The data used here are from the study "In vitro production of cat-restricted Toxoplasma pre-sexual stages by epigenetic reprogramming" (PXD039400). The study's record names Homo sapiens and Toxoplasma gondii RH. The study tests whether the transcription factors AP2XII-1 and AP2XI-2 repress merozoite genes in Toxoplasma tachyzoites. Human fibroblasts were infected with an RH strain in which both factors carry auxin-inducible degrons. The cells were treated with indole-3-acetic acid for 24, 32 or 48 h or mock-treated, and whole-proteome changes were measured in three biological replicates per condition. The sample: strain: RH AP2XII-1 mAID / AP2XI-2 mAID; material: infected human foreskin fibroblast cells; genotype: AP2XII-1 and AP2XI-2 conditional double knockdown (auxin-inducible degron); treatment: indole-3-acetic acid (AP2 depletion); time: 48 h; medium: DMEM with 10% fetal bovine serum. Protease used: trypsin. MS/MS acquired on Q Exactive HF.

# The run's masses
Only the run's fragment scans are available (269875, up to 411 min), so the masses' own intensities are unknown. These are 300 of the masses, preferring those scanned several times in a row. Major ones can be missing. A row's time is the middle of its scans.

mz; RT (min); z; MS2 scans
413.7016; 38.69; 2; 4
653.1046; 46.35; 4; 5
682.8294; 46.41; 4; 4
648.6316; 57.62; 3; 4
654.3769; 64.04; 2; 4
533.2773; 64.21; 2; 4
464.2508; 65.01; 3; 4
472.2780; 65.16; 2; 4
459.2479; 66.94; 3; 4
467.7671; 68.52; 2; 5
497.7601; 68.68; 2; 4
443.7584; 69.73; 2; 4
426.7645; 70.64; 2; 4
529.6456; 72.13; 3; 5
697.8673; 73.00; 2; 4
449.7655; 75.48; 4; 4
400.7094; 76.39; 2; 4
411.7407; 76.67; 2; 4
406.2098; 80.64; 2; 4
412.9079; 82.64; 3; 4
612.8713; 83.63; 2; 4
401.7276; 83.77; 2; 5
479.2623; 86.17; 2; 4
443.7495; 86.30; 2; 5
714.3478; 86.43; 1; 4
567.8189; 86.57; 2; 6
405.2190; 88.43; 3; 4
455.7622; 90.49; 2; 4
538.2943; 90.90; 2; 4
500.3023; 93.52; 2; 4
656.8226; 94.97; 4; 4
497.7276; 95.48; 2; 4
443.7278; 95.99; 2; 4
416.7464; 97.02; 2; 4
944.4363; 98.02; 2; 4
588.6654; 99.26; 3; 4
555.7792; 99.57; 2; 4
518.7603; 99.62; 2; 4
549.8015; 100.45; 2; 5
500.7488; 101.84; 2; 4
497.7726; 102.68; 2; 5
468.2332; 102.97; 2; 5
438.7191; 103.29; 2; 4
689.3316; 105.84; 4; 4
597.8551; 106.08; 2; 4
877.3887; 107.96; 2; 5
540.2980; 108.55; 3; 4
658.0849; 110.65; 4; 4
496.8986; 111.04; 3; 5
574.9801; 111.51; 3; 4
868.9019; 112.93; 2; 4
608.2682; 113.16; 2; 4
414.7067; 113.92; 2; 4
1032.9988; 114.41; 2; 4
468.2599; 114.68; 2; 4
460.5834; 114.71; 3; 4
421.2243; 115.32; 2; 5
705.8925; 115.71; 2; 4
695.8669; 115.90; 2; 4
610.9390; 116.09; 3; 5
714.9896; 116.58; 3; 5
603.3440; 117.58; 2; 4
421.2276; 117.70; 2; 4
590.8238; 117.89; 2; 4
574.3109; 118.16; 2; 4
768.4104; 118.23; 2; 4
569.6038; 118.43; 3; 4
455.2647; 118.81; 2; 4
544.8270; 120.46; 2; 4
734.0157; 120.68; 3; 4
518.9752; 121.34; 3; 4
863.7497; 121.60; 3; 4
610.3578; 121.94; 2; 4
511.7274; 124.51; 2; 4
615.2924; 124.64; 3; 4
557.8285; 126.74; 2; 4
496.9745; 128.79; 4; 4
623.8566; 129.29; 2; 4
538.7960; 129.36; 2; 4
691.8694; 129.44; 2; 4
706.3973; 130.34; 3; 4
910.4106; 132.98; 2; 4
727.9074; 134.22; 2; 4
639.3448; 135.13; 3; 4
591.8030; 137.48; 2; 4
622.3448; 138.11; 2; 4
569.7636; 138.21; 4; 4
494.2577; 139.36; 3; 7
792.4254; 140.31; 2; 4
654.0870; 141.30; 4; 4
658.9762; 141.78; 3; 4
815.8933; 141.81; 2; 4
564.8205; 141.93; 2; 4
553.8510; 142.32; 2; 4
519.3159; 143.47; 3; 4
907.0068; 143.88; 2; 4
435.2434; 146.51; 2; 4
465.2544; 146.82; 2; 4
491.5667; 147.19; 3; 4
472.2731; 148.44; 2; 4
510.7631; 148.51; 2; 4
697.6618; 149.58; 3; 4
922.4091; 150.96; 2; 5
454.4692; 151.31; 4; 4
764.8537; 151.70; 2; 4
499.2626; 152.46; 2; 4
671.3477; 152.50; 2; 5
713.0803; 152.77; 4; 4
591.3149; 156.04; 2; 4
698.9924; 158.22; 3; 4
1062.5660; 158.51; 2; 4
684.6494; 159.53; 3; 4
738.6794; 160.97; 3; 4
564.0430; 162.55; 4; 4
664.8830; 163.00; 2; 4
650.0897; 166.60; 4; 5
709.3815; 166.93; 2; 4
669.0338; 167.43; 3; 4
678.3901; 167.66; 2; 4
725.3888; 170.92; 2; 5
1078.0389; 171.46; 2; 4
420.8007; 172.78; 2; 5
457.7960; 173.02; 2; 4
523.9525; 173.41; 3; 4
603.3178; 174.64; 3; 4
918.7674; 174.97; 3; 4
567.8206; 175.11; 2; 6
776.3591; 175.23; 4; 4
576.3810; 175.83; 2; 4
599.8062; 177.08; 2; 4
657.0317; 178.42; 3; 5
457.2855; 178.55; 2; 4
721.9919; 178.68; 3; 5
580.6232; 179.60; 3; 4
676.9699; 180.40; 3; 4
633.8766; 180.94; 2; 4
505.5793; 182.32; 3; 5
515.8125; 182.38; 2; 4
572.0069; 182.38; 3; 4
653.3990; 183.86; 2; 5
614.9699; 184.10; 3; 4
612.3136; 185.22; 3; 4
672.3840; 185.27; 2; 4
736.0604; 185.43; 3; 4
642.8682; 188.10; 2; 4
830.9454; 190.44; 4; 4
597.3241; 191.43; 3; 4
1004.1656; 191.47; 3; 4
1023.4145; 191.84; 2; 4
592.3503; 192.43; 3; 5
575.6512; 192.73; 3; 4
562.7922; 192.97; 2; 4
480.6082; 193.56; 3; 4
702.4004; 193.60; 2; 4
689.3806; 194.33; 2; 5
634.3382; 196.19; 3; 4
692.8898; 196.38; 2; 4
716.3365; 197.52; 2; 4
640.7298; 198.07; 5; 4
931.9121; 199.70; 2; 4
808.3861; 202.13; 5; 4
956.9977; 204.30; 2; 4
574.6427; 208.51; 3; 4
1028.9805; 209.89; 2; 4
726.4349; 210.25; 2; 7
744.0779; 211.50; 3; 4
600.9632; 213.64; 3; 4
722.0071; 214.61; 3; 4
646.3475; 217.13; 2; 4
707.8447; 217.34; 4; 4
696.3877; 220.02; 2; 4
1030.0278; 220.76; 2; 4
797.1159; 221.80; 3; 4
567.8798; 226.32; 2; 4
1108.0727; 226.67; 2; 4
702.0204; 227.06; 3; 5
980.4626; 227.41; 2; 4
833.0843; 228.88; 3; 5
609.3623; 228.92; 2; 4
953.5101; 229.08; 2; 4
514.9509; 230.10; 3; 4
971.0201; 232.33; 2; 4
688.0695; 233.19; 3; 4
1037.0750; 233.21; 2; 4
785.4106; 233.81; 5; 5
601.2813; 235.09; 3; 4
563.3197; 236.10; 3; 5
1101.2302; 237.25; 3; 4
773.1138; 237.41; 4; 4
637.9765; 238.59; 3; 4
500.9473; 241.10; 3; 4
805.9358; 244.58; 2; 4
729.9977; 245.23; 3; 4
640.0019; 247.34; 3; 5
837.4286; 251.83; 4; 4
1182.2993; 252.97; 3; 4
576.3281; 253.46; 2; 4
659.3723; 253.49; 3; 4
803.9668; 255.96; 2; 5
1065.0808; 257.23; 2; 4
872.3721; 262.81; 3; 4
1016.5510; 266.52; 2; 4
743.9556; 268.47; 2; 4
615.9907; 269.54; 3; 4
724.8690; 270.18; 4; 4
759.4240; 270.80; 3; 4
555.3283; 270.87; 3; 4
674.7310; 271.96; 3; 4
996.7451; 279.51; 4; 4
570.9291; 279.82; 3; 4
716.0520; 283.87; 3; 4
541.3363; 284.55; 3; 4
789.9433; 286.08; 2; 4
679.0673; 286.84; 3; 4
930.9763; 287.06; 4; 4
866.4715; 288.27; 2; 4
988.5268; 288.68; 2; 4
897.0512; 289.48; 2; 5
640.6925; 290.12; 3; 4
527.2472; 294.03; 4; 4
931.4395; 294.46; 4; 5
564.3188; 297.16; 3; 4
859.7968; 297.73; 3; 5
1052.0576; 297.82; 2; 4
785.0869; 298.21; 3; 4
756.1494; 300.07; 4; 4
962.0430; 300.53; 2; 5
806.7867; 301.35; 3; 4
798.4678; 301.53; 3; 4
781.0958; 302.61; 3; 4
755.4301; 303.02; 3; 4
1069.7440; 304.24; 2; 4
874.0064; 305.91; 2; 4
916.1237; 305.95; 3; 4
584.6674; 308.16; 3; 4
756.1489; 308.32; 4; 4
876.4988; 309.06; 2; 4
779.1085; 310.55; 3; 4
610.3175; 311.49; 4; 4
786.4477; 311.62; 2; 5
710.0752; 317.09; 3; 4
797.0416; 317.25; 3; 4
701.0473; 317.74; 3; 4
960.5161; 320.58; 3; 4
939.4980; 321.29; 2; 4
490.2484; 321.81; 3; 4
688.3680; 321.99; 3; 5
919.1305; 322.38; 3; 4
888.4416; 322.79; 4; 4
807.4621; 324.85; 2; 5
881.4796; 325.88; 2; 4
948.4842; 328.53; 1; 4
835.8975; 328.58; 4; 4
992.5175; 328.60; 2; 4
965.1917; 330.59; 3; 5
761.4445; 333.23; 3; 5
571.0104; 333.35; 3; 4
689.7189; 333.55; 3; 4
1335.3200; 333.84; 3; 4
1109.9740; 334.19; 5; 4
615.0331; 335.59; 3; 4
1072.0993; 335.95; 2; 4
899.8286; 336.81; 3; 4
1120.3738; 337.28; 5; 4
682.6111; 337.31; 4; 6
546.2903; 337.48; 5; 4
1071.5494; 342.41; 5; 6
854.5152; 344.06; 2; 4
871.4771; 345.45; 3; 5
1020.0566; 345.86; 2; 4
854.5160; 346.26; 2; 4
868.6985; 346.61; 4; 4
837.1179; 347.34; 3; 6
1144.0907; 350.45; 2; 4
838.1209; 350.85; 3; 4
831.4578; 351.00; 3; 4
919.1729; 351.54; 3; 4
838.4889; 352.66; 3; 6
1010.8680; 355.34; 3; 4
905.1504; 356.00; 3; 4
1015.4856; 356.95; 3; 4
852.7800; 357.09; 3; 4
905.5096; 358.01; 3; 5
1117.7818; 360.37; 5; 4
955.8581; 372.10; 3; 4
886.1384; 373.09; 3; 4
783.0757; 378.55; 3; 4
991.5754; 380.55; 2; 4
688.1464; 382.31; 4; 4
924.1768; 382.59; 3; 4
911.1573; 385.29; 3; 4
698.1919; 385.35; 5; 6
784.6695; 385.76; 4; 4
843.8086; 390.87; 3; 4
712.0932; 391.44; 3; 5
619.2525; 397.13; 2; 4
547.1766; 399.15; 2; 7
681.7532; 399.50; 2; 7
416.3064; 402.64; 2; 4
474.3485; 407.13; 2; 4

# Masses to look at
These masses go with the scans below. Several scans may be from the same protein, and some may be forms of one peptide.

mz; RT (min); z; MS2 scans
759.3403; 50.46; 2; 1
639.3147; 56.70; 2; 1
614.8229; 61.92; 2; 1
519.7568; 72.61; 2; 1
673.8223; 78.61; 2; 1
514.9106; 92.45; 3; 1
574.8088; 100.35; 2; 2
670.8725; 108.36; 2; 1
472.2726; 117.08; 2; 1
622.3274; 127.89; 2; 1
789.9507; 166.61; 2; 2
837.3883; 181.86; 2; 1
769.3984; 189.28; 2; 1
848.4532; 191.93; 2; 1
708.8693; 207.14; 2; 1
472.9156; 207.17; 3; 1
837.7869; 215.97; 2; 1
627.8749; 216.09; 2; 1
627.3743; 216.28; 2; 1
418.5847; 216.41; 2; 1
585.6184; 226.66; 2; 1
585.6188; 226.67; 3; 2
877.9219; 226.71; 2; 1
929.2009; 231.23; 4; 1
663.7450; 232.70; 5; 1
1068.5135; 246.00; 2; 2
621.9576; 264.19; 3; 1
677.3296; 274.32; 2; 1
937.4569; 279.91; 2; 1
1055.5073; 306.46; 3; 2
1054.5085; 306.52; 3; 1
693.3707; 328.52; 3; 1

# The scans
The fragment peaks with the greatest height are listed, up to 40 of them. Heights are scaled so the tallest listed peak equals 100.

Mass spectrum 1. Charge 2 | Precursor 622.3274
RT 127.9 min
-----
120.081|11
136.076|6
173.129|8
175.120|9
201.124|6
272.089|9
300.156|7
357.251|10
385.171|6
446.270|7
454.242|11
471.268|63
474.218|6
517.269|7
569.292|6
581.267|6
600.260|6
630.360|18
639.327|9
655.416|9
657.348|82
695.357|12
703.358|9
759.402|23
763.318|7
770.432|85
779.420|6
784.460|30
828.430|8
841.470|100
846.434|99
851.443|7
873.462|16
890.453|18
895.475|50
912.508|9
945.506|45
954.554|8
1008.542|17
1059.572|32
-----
Peak labels: y8 (841.470), y7 (770.432), y6 (657.348), y5 (471.268), y5-NH3 (454.242), b3-H2O (272.089), y1 (175.120), y9 (954.554), internal SL-CO (173.129), b5 (474.218), b6-H2O (569.292), internal SL (201.124), b4-H2O (385.171)
ID: DSSLALWPGAAR
Estimated confidence: very high
Protein: Trehalose-6-phosphate synthase domain-containing protein (BN1205_054550, B9QHQ6, Toxoplasma gondii)

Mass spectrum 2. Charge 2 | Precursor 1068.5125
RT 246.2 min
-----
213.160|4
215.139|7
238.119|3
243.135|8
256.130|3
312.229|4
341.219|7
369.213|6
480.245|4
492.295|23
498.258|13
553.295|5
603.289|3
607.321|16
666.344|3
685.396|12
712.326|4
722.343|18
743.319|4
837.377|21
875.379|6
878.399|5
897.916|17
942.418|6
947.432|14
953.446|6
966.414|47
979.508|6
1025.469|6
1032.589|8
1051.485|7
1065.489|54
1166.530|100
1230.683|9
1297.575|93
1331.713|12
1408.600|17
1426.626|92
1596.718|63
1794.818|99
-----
Peak labels: y10 (1166.530), y16 (1794.818), y11 (1297.575), y12 (1426.626), y14 (1596.718), y9 (1065.489), y8 (966.414), y4 (492.295), y7 (837.377), y6 (722.343), y16 2+ (897.916), y12-H2O (1408.600), y5 (607.321), y17 2+ (947.432), internal PTGLE (498.258), b2 (243.135), a2 (215.139), internal PTGL (369.213), internal LV (213.160), internal PTG (256.130), internal PTG-H2O (238.119)
ID: ELVPTGLEMTVEDDDGLFR
Estimated confidence: very high
Protein: Trehalose-6-phosphate synthase domain-containing protein (BN1205_054550, B9QHQ6, Toxoplasma gondii)

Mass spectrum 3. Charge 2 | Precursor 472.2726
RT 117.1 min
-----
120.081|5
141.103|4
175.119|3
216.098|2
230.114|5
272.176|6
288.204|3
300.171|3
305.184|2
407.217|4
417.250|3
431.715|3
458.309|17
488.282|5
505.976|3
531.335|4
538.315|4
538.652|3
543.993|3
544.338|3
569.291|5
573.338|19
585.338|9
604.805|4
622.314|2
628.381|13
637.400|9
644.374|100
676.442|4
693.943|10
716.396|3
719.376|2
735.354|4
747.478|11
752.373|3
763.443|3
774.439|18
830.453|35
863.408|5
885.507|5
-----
Peak labels: y6 (644.374), y7 (830.453), y5 (573.338), y4 (458.309), a2 (272.176), y7-NH3 2+ (407.217), b2 (300.171), y2 (288.204), y1 (175.119)
ID: LWADAVLR
Estimated confidence: very high
Protein: Trehalose-6-phosphate synthase domain-containing protein (BN1205_054550, B9QHQ6, Toxoplasma gondii)

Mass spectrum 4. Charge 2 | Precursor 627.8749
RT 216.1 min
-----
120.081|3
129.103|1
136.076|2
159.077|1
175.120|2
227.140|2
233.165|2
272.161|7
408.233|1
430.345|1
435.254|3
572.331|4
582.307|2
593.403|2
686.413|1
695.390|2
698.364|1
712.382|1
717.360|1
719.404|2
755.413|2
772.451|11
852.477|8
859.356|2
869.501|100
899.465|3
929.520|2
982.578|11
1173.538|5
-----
Peak labels: y7 (869.501), y8 (982.578), y6 (772.451), y7-NH3 (852.477), b3 (272.161), y4 (572.331), F immonium (120.081), y7 2+ (435.254), internal PSLFHL (695.390), y1 (175.120), internal PSLFH (582.307), y3-NH3 (408.233), b2 (159.077)
ID: SALLPSLFHLR at M+1
Estimated confidence: very high
Protein: Trehalose-6-phosphate synthase domain-containing protein (BN1205_054550, B9QHQ6, Toxoplasma gondii)

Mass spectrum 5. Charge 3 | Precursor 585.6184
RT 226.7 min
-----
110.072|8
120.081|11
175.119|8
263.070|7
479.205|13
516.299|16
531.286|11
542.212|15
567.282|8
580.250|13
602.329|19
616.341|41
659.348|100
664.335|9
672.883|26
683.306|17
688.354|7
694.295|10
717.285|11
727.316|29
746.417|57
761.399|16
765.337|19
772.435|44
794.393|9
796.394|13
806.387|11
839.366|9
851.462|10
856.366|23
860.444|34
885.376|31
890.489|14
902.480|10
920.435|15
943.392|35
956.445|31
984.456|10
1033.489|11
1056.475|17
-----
Peak labels: y8 (943.392), y6 (727.316), y7 (856.366), y9 (1056.475), y5 (580.250), y4 (479.205), F immonium (120.081), y1 (175.119)
ID: DNVTGVILSEFTGC(+57.02)SR
Estimated confidence: high
Protein: Trehalose-6-phosphate synthase domain-containing protein (BN1205_054550, B9QHQ6, Toxoplasma gondii)

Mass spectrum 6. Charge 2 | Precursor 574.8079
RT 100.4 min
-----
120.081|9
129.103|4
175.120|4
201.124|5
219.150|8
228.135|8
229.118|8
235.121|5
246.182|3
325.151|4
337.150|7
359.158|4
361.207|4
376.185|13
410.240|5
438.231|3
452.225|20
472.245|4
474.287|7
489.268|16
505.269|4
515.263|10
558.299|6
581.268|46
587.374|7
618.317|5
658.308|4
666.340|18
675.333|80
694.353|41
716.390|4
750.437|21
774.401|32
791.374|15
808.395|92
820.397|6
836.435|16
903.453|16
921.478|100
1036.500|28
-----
Peak labels: y8 (921.478), y7 (808.395), y5 (581.268), y6 (694.353), y4 (452.225), y7-NH3 (791.374), b3 (228.135), y1 (175.120), b5-NH3 (438.231)
ID: GGILNIEYGGR
Estimated confidence: very high
Protein: Trehalose-6-phosphate synthase domain-containing protein (BN1205_054550, B9QHQ6, Toxoplasma gondii)

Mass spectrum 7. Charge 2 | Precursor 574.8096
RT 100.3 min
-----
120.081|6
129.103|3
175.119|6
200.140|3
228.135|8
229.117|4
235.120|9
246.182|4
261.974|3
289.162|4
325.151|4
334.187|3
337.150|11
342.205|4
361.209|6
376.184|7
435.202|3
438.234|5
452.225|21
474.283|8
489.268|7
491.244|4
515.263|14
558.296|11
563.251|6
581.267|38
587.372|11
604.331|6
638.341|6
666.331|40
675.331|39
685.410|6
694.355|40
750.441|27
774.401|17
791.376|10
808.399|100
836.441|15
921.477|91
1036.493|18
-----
Same precursor as scan 6 and at about the same time. The peaks in common include that scan's b3, y1, y4, y5, y6, y7 and y8.
Peak labels: y7 (808.399), y8 (921.477), y6 (694.355), y5 (581.267), y4 (452.225), y7-NH3 (791.376), b3 (228.135), y1 (175.119), y5-H2O (563.251), b5-NH3 (438.234), y3 (289.162), y4-NH3 (435.202), a3 (200.140)
ID: GGILNIEYGGR
Estimated confidence: very high
Protein: Trehalose-6-phosphate synthase domain-containing protein (BN1205_054550, B9QHQ6, Toxoplasma gondii)

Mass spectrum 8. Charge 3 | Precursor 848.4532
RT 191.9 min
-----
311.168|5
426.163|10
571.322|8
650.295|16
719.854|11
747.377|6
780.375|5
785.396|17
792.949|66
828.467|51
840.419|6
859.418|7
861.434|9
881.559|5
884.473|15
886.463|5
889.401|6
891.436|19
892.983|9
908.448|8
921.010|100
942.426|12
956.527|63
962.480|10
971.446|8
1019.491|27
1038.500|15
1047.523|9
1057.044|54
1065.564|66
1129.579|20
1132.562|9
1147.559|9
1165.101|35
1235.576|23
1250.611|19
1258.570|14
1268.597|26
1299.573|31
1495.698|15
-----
Peak labels: y18 2+ (921.010), y20 2+ (1065.564), y15 2+ (792.949), y19 2+ (956.527), y20-NH3 2+ (1057.044), y16 2+ (828.467), y22 2+ (1165.101), y21 2+ (1129.579), b10-H2O (1038.500), b9-NH3 (942.426)
ID: TLAQW(+31.99)AGQAPSAIFSRPVGAVEVR
Estimated confidence: low
Protein: Trehalose-6-phosphate synthase domain-containing protein (BN1205_054550, B9QHQ6, Toxoplasma gondii), if the peptide is right

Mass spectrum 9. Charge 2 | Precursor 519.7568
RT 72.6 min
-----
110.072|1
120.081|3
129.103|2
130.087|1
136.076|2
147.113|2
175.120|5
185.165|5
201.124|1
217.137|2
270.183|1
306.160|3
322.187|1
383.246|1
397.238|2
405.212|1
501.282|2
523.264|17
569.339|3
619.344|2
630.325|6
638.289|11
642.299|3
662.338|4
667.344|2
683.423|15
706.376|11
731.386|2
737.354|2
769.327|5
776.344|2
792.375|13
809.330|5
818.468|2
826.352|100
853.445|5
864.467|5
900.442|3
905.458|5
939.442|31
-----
Peak labels: y7 (826.352), y8 (939.442), y4 (523.264), y5 (638.289), a2 (185.165), y6 (769.327), y7-NH3 (809.330), y1 (175.120), F immonium (120.081), b3 (270.183), y2 (322.187)
ID: VLGMDSNFR
Estimated confidence: very high
Protein: Trehalose-6-phosphate synthase domain-containing protein (BN1205_054550, B9QHQ6, Toxoplasma gondii)

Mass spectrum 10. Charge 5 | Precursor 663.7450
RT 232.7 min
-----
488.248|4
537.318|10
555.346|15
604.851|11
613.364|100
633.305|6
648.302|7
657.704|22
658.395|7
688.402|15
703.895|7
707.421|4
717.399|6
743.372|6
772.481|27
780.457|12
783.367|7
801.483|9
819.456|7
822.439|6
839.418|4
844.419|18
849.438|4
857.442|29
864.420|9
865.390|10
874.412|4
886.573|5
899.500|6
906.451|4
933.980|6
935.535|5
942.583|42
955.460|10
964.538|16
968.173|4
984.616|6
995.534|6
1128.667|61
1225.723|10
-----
Peak labels: y21 3+ (857.442), y7 (844.419), y8-NH3 (955.460), y5 (648.302), y14-NH3 2+ (849.438)
ID: VNAQFALPDRPDFQHIELHIQPVGWEEK at M+1
Estimated confidence: low
Protein: Trehalose-6-phosphate synthase domain-containing protein (BN1205_054550, B9QHQ6, Toxoplasma gondii), if the peptide is right

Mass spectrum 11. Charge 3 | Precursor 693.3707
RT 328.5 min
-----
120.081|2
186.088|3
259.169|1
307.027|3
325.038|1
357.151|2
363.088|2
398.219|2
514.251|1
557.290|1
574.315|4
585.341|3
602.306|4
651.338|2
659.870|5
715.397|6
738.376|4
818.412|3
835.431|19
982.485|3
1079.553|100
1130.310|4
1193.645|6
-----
Peak labels: y9 (1079.553), y7 (835.431), y6 (738.376), y8 (982.485), b2 (186.088), y7-NH3 (818.412), y5 (651.338), internal FLH (398.219), F immonium (120.081), internal PSSEI (514.251)
ID: ANVGFFLHIPFPSSEIFR
Estimated confidence: high
Protein: Trehalose-6-phosphate synthase domain-containing protein (BN1205_054550, B9QHQ6, Toxoplasma gondii)

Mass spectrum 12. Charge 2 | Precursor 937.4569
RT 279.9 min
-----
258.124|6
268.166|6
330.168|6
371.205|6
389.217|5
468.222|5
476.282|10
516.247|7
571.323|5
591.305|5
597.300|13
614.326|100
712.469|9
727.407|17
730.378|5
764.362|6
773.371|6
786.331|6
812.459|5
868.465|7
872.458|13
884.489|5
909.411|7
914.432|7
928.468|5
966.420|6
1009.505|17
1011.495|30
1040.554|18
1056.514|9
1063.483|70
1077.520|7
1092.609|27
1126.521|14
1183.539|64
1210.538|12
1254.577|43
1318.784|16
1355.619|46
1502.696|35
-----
Peak labels: y10 (1183.539), y12 (1355.619), y11 (1254.577), y13 (1502.696), y8 (1011.495), y9 (1126.521), y4 (476.282), b3 (371.205), b2 (258.124), internal LDT (330.168), y5 (591.305)
ID: WALFTAGDC(+57.02)FLDTSIR at M+1
Estimated confidence: very high
Protein: Trehalose-6-phosphate synthase domain-containing protein (BN1205_054550, B9QHQ6, Toxoplasma gondii)

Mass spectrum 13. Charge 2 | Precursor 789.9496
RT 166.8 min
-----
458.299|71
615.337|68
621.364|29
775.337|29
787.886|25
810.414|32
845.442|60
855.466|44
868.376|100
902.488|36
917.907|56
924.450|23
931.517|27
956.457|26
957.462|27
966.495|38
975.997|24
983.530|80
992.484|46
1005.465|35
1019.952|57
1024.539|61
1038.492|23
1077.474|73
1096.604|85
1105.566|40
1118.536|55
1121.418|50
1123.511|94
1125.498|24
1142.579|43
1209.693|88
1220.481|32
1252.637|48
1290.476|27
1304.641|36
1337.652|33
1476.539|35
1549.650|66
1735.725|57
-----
Peak labels: y10 (1209.693), y9 (1096.604), y8 (983.530), y4 (458.299), y7 (855.466), y8-NH3 (966.495), y5 (621.364)
ID: GNVVLIQYAYPTIK
Estimated confidence: high
Protein: Trehalose-6-phosphate synthase domain-containing protein (BN1205_054550, B9QHQ6, Toxoplasma gondii)

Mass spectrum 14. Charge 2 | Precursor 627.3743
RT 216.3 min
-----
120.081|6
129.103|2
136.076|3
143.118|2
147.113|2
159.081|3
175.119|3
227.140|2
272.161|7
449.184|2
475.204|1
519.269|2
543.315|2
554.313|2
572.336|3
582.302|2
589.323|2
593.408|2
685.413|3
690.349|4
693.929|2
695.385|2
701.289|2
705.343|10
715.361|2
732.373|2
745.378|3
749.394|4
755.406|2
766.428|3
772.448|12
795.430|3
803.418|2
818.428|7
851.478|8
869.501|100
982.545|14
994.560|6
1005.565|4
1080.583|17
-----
Peak labels: y7 (869.501), y6 (772.448), b3 (272.161), F immonium (120.081), y1 (175.119), y4 (572.336), y5 (685.413), internal PSLFH (582.302), internal PSLFHL (695.385)
ID: SALLPSLFHLR
Estimated confidence: very high
Protein: Trehalose-6-phosphate synthase domain-containing protein (BN1205_054550, B9QHQ6, Toxoplasma gondii)

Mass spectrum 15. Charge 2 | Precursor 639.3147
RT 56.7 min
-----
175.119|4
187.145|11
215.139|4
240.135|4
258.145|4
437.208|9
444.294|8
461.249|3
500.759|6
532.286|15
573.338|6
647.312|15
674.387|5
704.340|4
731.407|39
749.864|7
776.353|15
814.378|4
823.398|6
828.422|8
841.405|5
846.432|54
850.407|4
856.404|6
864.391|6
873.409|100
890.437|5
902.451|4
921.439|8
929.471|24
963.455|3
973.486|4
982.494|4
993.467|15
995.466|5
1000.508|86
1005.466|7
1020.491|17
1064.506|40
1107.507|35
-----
Peak labels: y9 (873.409), y11 (1107.507), y8 (776.353), y6 (532.286), y7 (647.312), y9 2+ (437.208), b3-H2O (240.135), y1 (175.119), b3 (258.145), y5 (461.249)
ID: AVSFPEDAGASAR
Estimated confidence: very high
Protein: Trehalose-6-phosphate synthase domain-containing protein (BN1205_054550, B9QHQ6, Toxoplasma gondii)

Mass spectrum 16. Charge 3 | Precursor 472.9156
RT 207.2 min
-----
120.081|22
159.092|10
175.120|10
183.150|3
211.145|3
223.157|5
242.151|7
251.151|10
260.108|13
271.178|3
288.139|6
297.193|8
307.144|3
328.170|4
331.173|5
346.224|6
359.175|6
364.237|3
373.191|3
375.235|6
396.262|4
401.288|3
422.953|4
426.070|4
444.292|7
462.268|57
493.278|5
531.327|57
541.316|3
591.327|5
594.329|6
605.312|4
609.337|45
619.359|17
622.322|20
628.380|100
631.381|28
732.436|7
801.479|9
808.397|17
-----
Peak labels: y4 (462.268), y5 (609.337), F immonium (120.081), b5 (622.322), b6 (808.397), y1 (175.120), W immonium (159.092), b2 (251.151), b3-H2O (346.224), y3 (375.235), a5 (594.329), b4 (493.278), y5-H2O (591.327), a2 (223.157), b3 (364.237), y2-NH3 (271.178)
ID: HLLEEWFSSIR
Estimated confidence: very high
Protein: Trehalose-6-phosphate synthase domain-containing protein (BN1205_054550, B9QHQ6, Toxoplasma gondii)

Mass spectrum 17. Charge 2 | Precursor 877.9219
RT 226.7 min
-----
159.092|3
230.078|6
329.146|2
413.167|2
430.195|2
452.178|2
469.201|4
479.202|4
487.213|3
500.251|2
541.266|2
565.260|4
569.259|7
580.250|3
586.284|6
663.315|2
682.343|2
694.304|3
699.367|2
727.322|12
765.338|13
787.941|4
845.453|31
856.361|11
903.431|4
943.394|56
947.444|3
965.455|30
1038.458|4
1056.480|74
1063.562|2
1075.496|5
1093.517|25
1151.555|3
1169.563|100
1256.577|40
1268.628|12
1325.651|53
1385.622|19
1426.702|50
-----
Same neutral mass as scan 5, at another charge and at about the same time. The peaks in common include scan 5's y4, y5, y6, y7, y8 and y9.
Peak labels: y10 (1169.563), y9 (1056.480), y8 (943.394), y12 (1325.651), y13 (1426.702), y6 (727.322), y11 (1268.628), y7 (856.361), b6-NH3 (569.259), b6 (586.284), b2 (230.078), y4 (479.202), b5-H2O (469.201), y5 (580.250), b5 (487.213), y10-H2O (1151.555), b3 (329.146), b4 (430.195), b4-NH3 (413.167), b7-NH3 (682.343), b7 (699.367)
ID: DNVTGVILSEFTGC(+57.02)SR
Estimated confidence: very high
Protein: Trehalose-6-phosphate synthase domain-containing protein (BN1205_054550, B9QHQ6, Toxoplasma gondii)
Likely co-fragmented peptide: LAWEYQSLAEQMMR (2+), giving b4 (500.251), y4 (565.260), b5 (663.315), y5 (694.304), y6 (765.338), y8 (965.455), y9 (1093.517), y10 (1256.577), y11 (1385.622)

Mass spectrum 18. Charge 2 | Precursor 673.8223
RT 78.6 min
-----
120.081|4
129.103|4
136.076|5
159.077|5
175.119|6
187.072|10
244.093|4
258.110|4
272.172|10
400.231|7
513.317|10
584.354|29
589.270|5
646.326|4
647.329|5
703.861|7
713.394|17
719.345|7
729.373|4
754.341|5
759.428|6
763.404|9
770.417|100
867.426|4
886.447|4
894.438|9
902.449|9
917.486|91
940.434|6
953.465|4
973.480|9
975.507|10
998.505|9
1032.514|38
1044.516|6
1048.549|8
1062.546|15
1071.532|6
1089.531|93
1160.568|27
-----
Peak labels: y7 (770.417), y10 (1089.531), y8 (917.486), y9 (1032.514), y5 (584.354), y11 (1160.568), y6 (713.394), y4 (513.317), y2 (272.172), b2 (187.072), y3 (400.231), y1 (175.119), y10-H2O (1071.532), a2 (159.077), b3 (258.110), internal AGD (244.093), F immonium (120.081)
ID: DAAGDFGEALQPR
Estimated confidence: very high
Protein: Trehalose-6-phosphate synthase domain-containing protein (BN1205_054550, B9QHQ6, Toxoplasma gondii)

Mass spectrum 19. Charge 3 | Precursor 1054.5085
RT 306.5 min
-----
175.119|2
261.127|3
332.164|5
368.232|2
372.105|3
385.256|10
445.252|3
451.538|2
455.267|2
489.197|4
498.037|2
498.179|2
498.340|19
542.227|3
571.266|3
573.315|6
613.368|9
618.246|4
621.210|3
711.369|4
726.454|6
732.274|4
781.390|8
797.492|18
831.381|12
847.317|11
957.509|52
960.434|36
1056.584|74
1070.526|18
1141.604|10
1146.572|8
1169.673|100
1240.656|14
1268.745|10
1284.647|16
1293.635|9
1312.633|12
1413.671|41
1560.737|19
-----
Peak labels: y10 (1169.673), y9 (1056.584), y8 (957.509), b8 (960.434), y4 (498.340), y7 (797.492), b7 (831.381), y3 (385.256), y11 (1268.745), y5 (613.368), y6 (726.454), b5 (573.315), b3 (332.164), internal PEFD (489.197), internal PEFDE (618.246), b2 (261.127), b4 (445.252), y1 (175.119), y3-NH3 (368.232)
ID: M(+15.99)LAIQEEEPEFDENDSVIVC(+57.02)ALDLPLR
Estimated confidence: very high
Protein: Trehalose-6-phosphate synthase domain-containing protein (BN1205_054550, B9QHQ6, Toxoplasma gondii)

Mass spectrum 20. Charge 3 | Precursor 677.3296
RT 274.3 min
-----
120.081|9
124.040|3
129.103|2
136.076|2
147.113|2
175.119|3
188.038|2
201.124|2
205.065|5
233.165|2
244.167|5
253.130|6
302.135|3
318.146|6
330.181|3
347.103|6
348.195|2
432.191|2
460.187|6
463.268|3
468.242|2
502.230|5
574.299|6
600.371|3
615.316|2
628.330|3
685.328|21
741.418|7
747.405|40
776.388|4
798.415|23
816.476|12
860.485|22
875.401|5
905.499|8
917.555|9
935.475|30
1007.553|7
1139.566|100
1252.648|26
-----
Peak labels: y9 (1139.566), y7 (935.475), y10 (1252.648), y6 (798.415), y5 (685.328), F immonium (120.081), internal LC(+57.02)AD (460.187), internal C(+57.02)AD (347.103), b3 (318.146), b2 (205.065), y1 (175.119), Y immonium (136.076), y7 2+ (468.242)
ID: GM(+15.99)LC(+57.02)ADLIGFHLFEYAR at M+1
Estimated confidence: very high
Protein: Trehalose-6-phosphate synthase domain-containing protein (BN1205_054550, B9QHQ6, Toxoplasma gondii)

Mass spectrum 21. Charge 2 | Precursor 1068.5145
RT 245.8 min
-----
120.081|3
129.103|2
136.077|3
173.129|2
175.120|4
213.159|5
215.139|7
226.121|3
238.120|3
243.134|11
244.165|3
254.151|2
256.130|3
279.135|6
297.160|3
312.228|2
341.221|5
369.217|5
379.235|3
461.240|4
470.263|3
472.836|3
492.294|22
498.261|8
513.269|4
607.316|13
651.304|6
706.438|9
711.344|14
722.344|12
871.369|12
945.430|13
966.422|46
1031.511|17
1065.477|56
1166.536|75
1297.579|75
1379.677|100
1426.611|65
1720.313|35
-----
Same precursor as scan 2 and at about the same time. Shared peaks include that scan's y4, y5, y6, y8, y9, y10, y11 and y12.
Peak labels: y11 (1297.579), y10 (1166.536), y12 (1426.611), y9 (1065.477), y8 (966.422), y4 (492.294), y5 (607.316), y6 (722.344), b2 (243.134), internal PTGLE (498.261), a2 (215.139), internal LV (213.159), internal PTGL (369.217), y1 (175.120), internal PTG-H2O (238.120), internal PTG (256.130), F immonium (120.081)
ID: ELVPTGLEMTVEDDDGLFR
Estimated confidence: very high
Protein: Trehalose-6-phosphate synthase domain-containing protein (BN1205_054550, B9QHQ6, Toxoplasma gondii)

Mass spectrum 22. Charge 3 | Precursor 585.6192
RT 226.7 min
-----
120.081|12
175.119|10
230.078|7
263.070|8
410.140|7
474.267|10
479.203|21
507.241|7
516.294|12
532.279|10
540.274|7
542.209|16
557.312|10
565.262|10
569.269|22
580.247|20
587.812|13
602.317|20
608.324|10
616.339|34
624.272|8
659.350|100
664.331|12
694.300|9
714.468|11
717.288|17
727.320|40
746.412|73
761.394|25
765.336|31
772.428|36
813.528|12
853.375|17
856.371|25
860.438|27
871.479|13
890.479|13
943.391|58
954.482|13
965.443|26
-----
The same precursor as scan 5 and at about the same time. Recurring here: that scan's y1, y4, y5, y6, y7 and y8.
Peak labels: y8 (943.391), y6 (727.320), y7 (856.371), y4 (479.203), y5 (580.247), F immonium (120.081), y1 (175.119), b2 (230.078)
ID: DNVTGVILSEFTGC(+57.02)SR
Estimated confidence: high
Protein: Trehalose-6-phosphate synthase domain-containing protein (BN1205_054550, B9QHQ6, Toxoplasma gondii)

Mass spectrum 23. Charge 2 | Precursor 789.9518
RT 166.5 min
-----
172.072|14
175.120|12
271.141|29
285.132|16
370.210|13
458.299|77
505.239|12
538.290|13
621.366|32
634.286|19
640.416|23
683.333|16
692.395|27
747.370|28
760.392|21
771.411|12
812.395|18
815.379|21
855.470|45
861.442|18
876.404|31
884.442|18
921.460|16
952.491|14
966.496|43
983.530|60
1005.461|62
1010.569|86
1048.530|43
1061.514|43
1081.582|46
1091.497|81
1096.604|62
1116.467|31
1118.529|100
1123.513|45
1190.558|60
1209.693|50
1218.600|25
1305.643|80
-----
The same precursor as scan 13 and at about the same time. Shared peaks include scan 13's y4, y5, y7, y8, y9 and y10.
Peak labels: y4 (458.299), y9 (1096.604), y8 (983.530), y10 (1209.693), y7 (855.470), y8-NH3 (966.496), y5 (621.366), b3 (271.141), y6 (692.395), b2 (172.072), b4 (370.210)
ID: GNVVLIQYAYPTIK
Estimated confidence: very high
Protein: Trehalose-6-phosphate synthase domain-containing protein (BN1205_054550, B9QHQ6, Toxoplasma gondii)

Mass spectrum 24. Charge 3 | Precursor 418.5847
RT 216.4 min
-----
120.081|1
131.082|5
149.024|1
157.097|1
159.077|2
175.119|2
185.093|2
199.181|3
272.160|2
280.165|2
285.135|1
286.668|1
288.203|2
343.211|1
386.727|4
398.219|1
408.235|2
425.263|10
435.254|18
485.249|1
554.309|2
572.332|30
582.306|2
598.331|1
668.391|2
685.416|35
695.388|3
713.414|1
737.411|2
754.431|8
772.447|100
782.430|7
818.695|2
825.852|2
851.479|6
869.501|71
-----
The same neutral mass as scan 14, in a different charge state and at about the same time. Shared peaks include scan 14's b3, y1, y4, y5, y6 and y7.
Peak labels: y6 (772.447), y7 (869.501), y5 (685.416), y4 (572.332), y7 2+ (435.254), y3 (425.263), y6-H2O (754.431), a2 (131.082), y6 2+ (386.727), internal PSLFHL (695.388), b3 (272.160), y1 (175.119), b2 (159.077), internal PSLFH (582.306), internal PS (185.093), y3-NH3 (408.235), y2 (288.203), y5-NH3 (668.391), y5 2+ (343.211), internal PS-CO (157.097), internal LFH (398.219), internal SLFH (485.249), y4 2+ (286.668), internal FH (285.135), F immonium (120.081)
ID: SALLPSLFHLR
Estimated confidence: very high
Protein: Trehalose-6-phosphate synthase domain-containing protein (BN1205_054550, B9QHQ6, Toxoplasma gondii)

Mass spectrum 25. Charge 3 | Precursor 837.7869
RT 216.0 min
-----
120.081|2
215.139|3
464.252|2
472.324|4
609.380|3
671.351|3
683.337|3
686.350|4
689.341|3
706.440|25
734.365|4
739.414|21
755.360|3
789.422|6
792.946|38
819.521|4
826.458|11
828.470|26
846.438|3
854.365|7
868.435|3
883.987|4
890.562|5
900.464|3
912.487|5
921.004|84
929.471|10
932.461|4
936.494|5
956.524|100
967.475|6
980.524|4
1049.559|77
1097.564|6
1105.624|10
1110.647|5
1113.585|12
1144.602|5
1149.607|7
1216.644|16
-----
Peak labels: y19 2+ (956.524), y18 2+ (921.004), y20 2+ (1049.559), y15 2+ (792.946), y16 2+ (828.470), y21 2+ (1113.585), y18-NH3 2+ (912.487), y17-NH3 2+ (883.987), b6 (671.351), b2 (215.139), F immonium (120.081)
ID: TLAQWAGQAPSAIFSRPVGAVEVR
Estimated confidence: high
Protein: Trehalose-6-phosphate synthase domain-containing protein (BN1205_054550, B9QHQ6, Toxoplasma gondii)

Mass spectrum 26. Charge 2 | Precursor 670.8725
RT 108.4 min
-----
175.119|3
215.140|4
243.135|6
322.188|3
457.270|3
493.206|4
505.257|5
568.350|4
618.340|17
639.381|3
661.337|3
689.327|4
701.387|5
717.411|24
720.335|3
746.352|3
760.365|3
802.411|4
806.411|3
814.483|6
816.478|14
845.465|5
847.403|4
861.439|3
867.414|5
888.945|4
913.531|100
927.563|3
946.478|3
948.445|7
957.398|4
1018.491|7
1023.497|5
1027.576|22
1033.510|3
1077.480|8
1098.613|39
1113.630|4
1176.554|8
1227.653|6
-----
Peak labels: y8 (913.531), y10 (1098.613), y6 (717.411), y9 (1027.576), y5 (618.340), y7 (816.478), b2 (243.135), y11 (1227.653), y4 (505.257), a2 (215.140), y1 (175.119), y8 2+ (457.270)
ID: IEANPVVLQMAR
Estimated confidence: very high
Protein: Trehalose-6-phosphate synthase domain-containing protein (BN1205_054550, B9QHQ6, Toxoplasma gondii)

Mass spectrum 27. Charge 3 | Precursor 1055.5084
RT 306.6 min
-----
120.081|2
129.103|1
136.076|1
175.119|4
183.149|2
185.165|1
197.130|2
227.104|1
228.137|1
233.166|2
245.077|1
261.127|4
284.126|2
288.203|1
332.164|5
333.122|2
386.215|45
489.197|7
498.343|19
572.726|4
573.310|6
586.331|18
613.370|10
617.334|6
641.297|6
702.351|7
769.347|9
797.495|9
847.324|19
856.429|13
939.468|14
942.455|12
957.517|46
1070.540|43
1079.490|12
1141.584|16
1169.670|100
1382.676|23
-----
Peak labels: y10 (1169.670), y8 (957.517), y4 (498.343), y5 (613.370), y7 (797.495), b6 (702.351), internal PEFD (489.197), b5 (573.310), b3 (332.164), b2 (261.127), y1 (175.119), F immonium (120.081), b2-CH4SO (197.130), internal EP (227.104), y2 (288.203), internal DE (245.077)
ID: M(+15.99)LAIQEEEPEFDENDSVIVC(+57.02)ALDLPLR at M+3
Estimated confidence: low
Next best: M(+15.99)LAIQEEEPEFDEN(+0.98)DSVIVC(+57.02)ALDLPLR at M+2 (very low)
Protein: Trehalose-6-phosphate synthase domain-containing protein (BN1205_054550, B9QHQ6, Toxoplasma gondii)

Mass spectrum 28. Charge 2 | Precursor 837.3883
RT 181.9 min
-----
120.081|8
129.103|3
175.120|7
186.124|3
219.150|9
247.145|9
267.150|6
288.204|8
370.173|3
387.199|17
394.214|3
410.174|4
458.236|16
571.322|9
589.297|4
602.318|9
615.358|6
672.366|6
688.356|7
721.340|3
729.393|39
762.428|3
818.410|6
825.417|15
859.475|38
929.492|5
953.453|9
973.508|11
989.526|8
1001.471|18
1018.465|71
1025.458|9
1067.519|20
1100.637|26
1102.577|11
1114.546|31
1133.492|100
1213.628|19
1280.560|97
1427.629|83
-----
Peak labels: y10 (1133.492), y11 (1280.560), y12 (1427.629), y9 (1018.465), y7 (729.393), y3 (387.199), y4 (458.236), b2 (247.145), a2 (219.150), y5 (571.322), F immonium (120.081), y1 (175.120), y6 (672.366), internal FFD (410.174), y3-NH3 (370.173), b3 (394.214)
ID: VFFFDC(+57.02)EGTLAPDR
Estimated confidence: very high
Protein: Trehalose-6-phosphate synthase domain-containing protein (BN1205_054550, B9QHQ6, Toxoplasma gondii)
Likely co-fragmented peptide: TMTERPDIGIVLINQHVADDIR (3+), giving y2 (288.204), y5 (589.297), y7 (825.417), b9 (1001.471), y9 (1067.519), b11 (1213.628)

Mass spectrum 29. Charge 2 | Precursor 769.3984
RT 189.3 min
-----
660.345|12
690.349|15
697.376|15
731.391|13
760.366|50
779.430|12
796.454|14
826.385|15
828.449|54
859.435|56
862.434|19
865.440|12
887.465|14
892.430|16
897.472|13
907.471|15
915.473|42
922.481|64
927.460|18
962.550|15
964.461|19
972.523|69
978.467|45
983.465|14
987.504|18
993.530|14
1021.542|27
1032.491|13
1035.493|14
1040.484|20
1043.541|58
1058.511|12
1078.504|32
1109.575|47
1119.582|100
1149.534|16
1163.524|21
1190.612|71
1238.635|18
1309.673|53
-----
Peak labels: y9 (1119.582), y10 (1190.612), y8 (972.523), y7 (859.435), y6 (760.366), b6-H2O (660.345)
ID: AFQAFLVTYSYAR at M+1
Estimated confidence: high
Protein: Trehalose-6-phosphate synthase domain-containing protein (BN1205_054550, B9QHQ6, Toxoplasma gondii)

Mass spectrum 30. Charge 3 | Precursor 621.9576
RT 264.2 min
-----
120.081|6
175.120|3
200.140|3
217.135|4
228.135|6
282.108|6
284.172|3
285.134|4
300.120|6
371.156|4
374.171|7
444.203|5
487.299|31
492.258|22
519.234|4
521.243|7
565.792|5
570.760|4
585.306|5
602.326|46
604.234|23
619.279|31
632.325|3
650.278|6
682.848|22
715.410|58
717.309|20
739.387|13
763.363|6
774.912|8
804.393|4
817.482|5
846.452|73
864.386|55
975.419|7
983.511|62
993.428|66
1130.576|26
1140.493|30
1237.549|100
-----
Peak labels: y9 (1237.549), y7 (993.428), y6 (864.386), y9 2+ (619.279), y8 (1140.493), y4 (604.234), internal PFE (374.171), y7-H2O (975.419), internal PFEF (521.243), F immonium (120.081), internal LN (228.135), y3 (444.203), internal LN-CO (200.140), y2 (284.172)
ID: DGLNLNPFEFIC(+57.02)C(+57.02)HK
Estimated confidence: very high
Protein: Trehalose-6-phosphate synthase domain-containing protein (BN1205_054550, B9QHQ6, Toxoplasma gondii)

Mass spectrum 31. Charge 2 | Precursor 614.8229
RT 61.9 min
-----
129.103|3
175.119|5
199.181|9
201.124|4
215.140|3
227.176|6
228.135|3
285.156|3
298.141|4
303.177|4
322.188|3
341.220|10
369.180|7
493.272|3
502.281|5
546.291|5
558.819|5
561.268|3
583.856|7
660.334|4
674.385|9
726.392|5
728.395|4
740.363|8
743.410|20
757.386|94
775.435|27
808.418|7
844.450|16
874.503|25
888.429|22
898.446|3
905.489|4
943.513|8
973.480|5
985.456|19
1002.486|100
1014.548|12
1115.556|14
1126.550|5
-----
Peak labels: y6 (757.386), y7 (888.429), y9 (1115.556), b3 (341.220), a2 (199.181), y6-NH3 (740.363), b2 (227.176), y1 (175.119), y2 (303.177), y5 (660.334), y4 (561.268), internal IN (228.135)
ID: IINMPVEEQR
Estimated confidence: very high
Protein: Trehalose-6-phosphate synthase domain-containing protein (BN1205_054550, B9QHQ6, Toxoplasma gondii)

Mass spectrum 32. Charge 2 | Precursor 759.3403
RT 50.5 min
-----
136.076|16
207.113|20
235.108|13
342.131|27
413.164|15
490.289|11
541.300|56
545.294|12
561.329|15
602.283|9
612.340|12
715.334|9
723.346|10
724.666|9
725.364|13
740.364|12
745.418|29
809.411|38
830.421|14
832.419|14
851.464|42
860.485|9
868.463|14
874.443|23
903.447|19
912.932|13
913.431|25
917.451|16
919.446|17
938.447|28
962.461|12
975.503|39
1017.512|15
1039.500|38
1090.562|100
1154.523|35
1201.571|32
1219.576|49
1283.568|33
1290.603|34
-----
Peak labels: y11-CH4SO (1219.576), y9-CH4SO (975.503), y7 (809.411), y9 (1039.500), y10 (1154.523), y12-CH4SO (1290.603), y11 (1283.568), y8 (938.447), a2 (207.113), Y immonium (136.076), y5 (561.329), b2 (235.108), y4 (490.289)
ID: YAEDTETM(+15.99)ATELK
Estimated confidence: very high
Protein: Trehalose-6-phosphate synthase domain-containing protein (BN1205_054550, B9QHQ6, Toxoplasma gondii)

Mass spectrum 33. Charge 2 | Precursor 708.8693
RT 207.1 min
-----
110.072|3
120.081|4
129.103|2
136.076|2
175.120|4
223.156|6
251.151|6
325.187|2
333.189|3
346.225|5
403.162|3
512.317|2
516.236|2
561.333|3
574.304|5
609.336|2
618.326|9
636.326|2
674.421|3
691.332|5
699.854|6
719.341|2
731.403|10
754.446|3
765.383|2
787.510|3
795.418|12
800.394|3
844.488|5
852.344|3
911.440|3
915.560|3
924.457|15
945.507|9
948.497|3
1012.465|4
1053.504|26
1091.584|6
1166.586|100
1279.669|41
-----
Same neutral mass as scan 16, in a different charge state and at about the same time. Shared peaks include scan 16's b2, y1 and y5.
Peak labels: y9 (1166.586), y10 (1279.669), y8 (1053.504), y7 (924.457), y6 (795.418), b2 (251.151), a2 (223.156), b3-H2O (346.225), y1 (175.120), F immonium (120.081), H immonium (110.072), y5 (609.336)
ID: HLLEEWFSSIR
Estimated confidence: very high
Protein: Trehalose-6-phosphate synthase domain-containing protein (BN1205_054550, B9QHQ6, Toxoplasma gondii)

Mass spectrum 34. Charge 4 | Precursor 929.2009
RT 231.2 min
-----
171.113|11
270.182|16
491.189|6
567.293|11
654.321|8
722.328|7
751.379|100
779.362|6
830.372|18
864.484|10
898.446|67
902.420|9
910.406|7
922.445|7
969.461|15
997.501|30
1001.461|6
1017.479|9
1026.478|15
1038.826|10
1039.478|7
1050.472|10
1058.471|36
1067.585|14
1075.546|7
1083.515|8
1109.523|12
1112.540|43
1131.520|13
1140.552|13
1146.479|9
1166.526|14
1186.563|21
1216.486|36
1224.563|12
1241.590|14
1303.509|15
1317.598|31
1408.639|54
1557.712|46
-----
Peak labels: y6 (751.379), y7 (898.446), y24 2+ (1408.639), y13 (1557.712), y9 (1112.540), y8 (997.501), b3 (270.182), y10 (1241.590), y10-NH3 (1224.563), y4 (567.293), b2 (171.113), y5 (654.321), y13 2+ (779.362)
ID: VAVVGSSPSLGNWQAEHGHELTTNEDVFPSWFSK at M+1
Estimated confidence: high
Next best: VAVVGSSPSLGNWQAEHGHELTTN(+0.98)EDVFPSWFSK (very low)
Protein: Trehalose-6-phosphate synthase domain-containing protein (BN1205_054550, B9QHQ6, Toxoplasma gondii)

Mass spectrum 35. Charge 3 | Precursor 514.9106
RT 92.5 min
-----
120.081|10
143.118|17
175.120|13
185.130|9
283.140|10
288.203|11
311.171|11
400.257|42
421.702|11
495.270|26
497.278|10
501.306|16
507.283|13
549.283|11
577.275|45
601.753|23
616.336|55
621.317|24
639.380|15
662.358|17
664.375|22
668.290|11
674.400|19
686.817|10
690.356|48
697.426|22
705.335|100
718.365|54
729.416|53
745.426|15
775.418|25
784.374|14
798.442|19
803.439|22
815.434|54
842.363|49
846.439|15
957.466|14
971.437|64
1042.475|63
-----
Peak labels: y5 (705.335), y7 (971.437), b10 (1042.475), y9 2+ (601.753), a2 (143.118), y1 (175.120), y6 2+ (421.702), F immonium (120.081), y11 2+ (686.817)
ID: GIGLC(+57.02)AEHGFYYR
Estimated confidence: very high
Protein: Trehalose-6-phosphate synthase domain-containing protein (BN1205_054550, B9QHQ6, Toxoplasma gondii)

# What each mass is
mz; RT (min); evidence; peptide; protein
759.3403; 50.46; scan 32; YAEDTETM(+15.99)ATELK; Trehalose-6-phosphate synthase domain-containing protein (B9QHQ6)
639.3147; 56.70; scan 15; AVSFPEDAGASAR; Trehalose-6-phosphate synthase domain-containing protein (B9QHQ6)
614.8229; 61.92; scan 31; IINMPVEEQR; Trehalose-6-phosphate synthase domain-containing protein (B9QHQ6)
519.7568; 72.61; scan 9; VLGMDSNFR; Trehalose-6-phosphate synthase domain-containing protein (B9QHQ6)
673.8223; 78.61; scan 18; DAAGDFGEALQPR; Trehalose-6-phosphate synthase domain-containing protein (B9QHQ6)
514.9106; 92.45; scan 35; GIGLC(+57.02)AEHGFYYR; Trehalose-6-phosphate synthase domain-containing protein (B9QHQ6)
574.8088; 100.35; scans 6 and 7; GGILNIEYGGR; Trehalose-6-phosphate synthase domain-containing protein (B9QHQ6)
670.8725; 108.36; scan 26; IEANPVVLQMAR; Trehalose-6-phosphate synthase domain-containing protein (B9QHQ6)
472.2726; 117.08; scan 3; LWADAVLR; Trehalose-6-phosphate synthase domain-containing protein (B9QHQ6)
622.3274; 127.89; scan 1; DSSLALWPGAAR; Trehalose-6-phosphate synthase domain-containing protein (B9QHQ6)
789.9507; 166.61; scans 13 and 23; GNVVLIQYAYPTIK; Trehalose-6-phosphate synthase domain-containing protein (B9QHQ6)
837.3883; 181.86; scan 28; VFFFDC(+57.02)EGTLAPDR; Trehalose-6-phosphate synthase domain-containing protein (B9QHQ6)
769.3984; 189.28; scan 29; AFQAFLVTYSYAR at M+1; Trehalose-6-phosphate synthase domain-containing protein (B9QHQ6)
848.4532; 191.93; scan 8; TLAQW(+31.99)AGQAPSAIFSRPVGAVEVR (only a guess); Trehalose-6-phosphate synthase domain-containing protein (B9QHQ6), if the peptide is right
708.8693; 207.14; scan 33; HLLEEWFSSIR; Trehalose-6-phosphate synthase domain-containing protein (B9QHQ6)
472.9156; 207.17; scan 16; HLLEEWFSSIR; Trehalose-6-phosphate synthase domain-containing protein (B9QHQ6)
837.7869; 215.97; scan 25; TLAQWAGQAPSAIFSRPVGAVEVR; Trehalose-6-phosphate synthase domain-containing protein (B9QHQ6)
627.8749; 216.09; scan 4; SALLPSLFHLR at M+1; Trehalose-6-phosphate synthase domain-containing protein (B9QHQ6)
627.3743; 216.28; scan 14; SALLPSLFHLR; Trehalose-6-phosphate synthase domain-containing protein (B9QHQ6)
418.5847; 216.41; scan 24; SALLPSLFHLR; Trehalose-6-phosphate synthase domain-containing protein (B9QHQ6)
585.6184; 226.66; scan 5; DNVTGVILSEFTGC(+57.02)SR; Trehalose-6-phosphate synthase domain-containing protein (B9QHQ6)
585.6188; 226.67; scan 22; DNVTGVILSEFTGC(+57.02)SR; Trehalose-6-phosphate synthase domain-containing protein (B9QHQ6)
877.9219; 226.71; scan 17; DNVTGVILSEFTGC(+57.02)SR; Trehalose-6-phosphate synthase domain-containing protein (B9QHQ6)
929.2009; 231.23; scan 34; VAVVGSSPSLGNWQAEHGHELTTNEDVFPSWFSK at M+1; Trehalose-6-phosphate synthase domain-containing protein (B9QHQ6)
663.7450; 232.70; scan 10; VNAQFALPDRPDFQHIELHIQPVGWEEK at M+1 (only a guess); Trehalose-6-phosphate synthase domain-containing protein (B9QHQ6), if the peptide is right
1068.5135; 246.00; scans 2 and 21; ELVPTGLEMTVEDDDGLFR; Trehalose-6-phosphate synthase domain-containing protein (B9QHQ6)
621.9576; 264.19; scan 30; DGLNLNPFEFIC(+57.02)C(+57.02)HK; Trehalose-6-phosphate synthase domain-containing protein (B9QHQ6)
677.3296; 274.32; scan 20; GM(+15.99)LC(+57.02)ADLIGFHLFEYAR at M+1; Trehalose-6-phosphate synthase domain-containing protein (B9QHQ6)
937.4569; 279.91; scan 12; WALFTAGDC(+57.02)FLDTSIR at M+1; Trehalose-6-phosphate synthase domain-containing protein (B9QHQ6)
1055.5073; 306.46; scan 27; M(+15.99)LAIQEEEPEFDENDSVIVC(+57.02)ALDLPLR at M+3 (uncertain); Trehalose-6-phosphate synthase domain-containing protein (B9QHQ6)
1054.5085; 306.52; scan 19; M(+15.99)LAIQEEEPEFDENDSVIVC(+57.02)ALDLPLR; Trehalose-6-phosphate synthase domain-containing protein (B9QHQ6)
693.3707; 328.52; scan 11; ANVGFFLHIPFPSSEIFR; Trehalose-6-phosphate synthase domain-containing protein (B9QHQ6)

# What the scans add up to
- Scans 1, 2, 3, 4, 5, 6, 7, 9, 11, 12, 13, 14, 15, 16, 17, 18, 19, 20, 21, 22, 23, 24, 25, 26, 27, 28, 29, 30, 31, 32, 33, 34 and 35: 24 peptides of Trehalose-6-phosphate synthase domain-containing protein (BN1205_054550, B9QHQ6, Toxoplasma gondii). These scans cover residues 20-53, 88-106, 139-165, 197-209, 242-266, 282-292, 380-387, 416-433, 444-460, 479-489, 509-520, 550-589, 623-669, 692-701, 749-757, 775-788, 835-858 and 1186-1209 of its 1222 residues. Scans 8 and 10 may belong here too.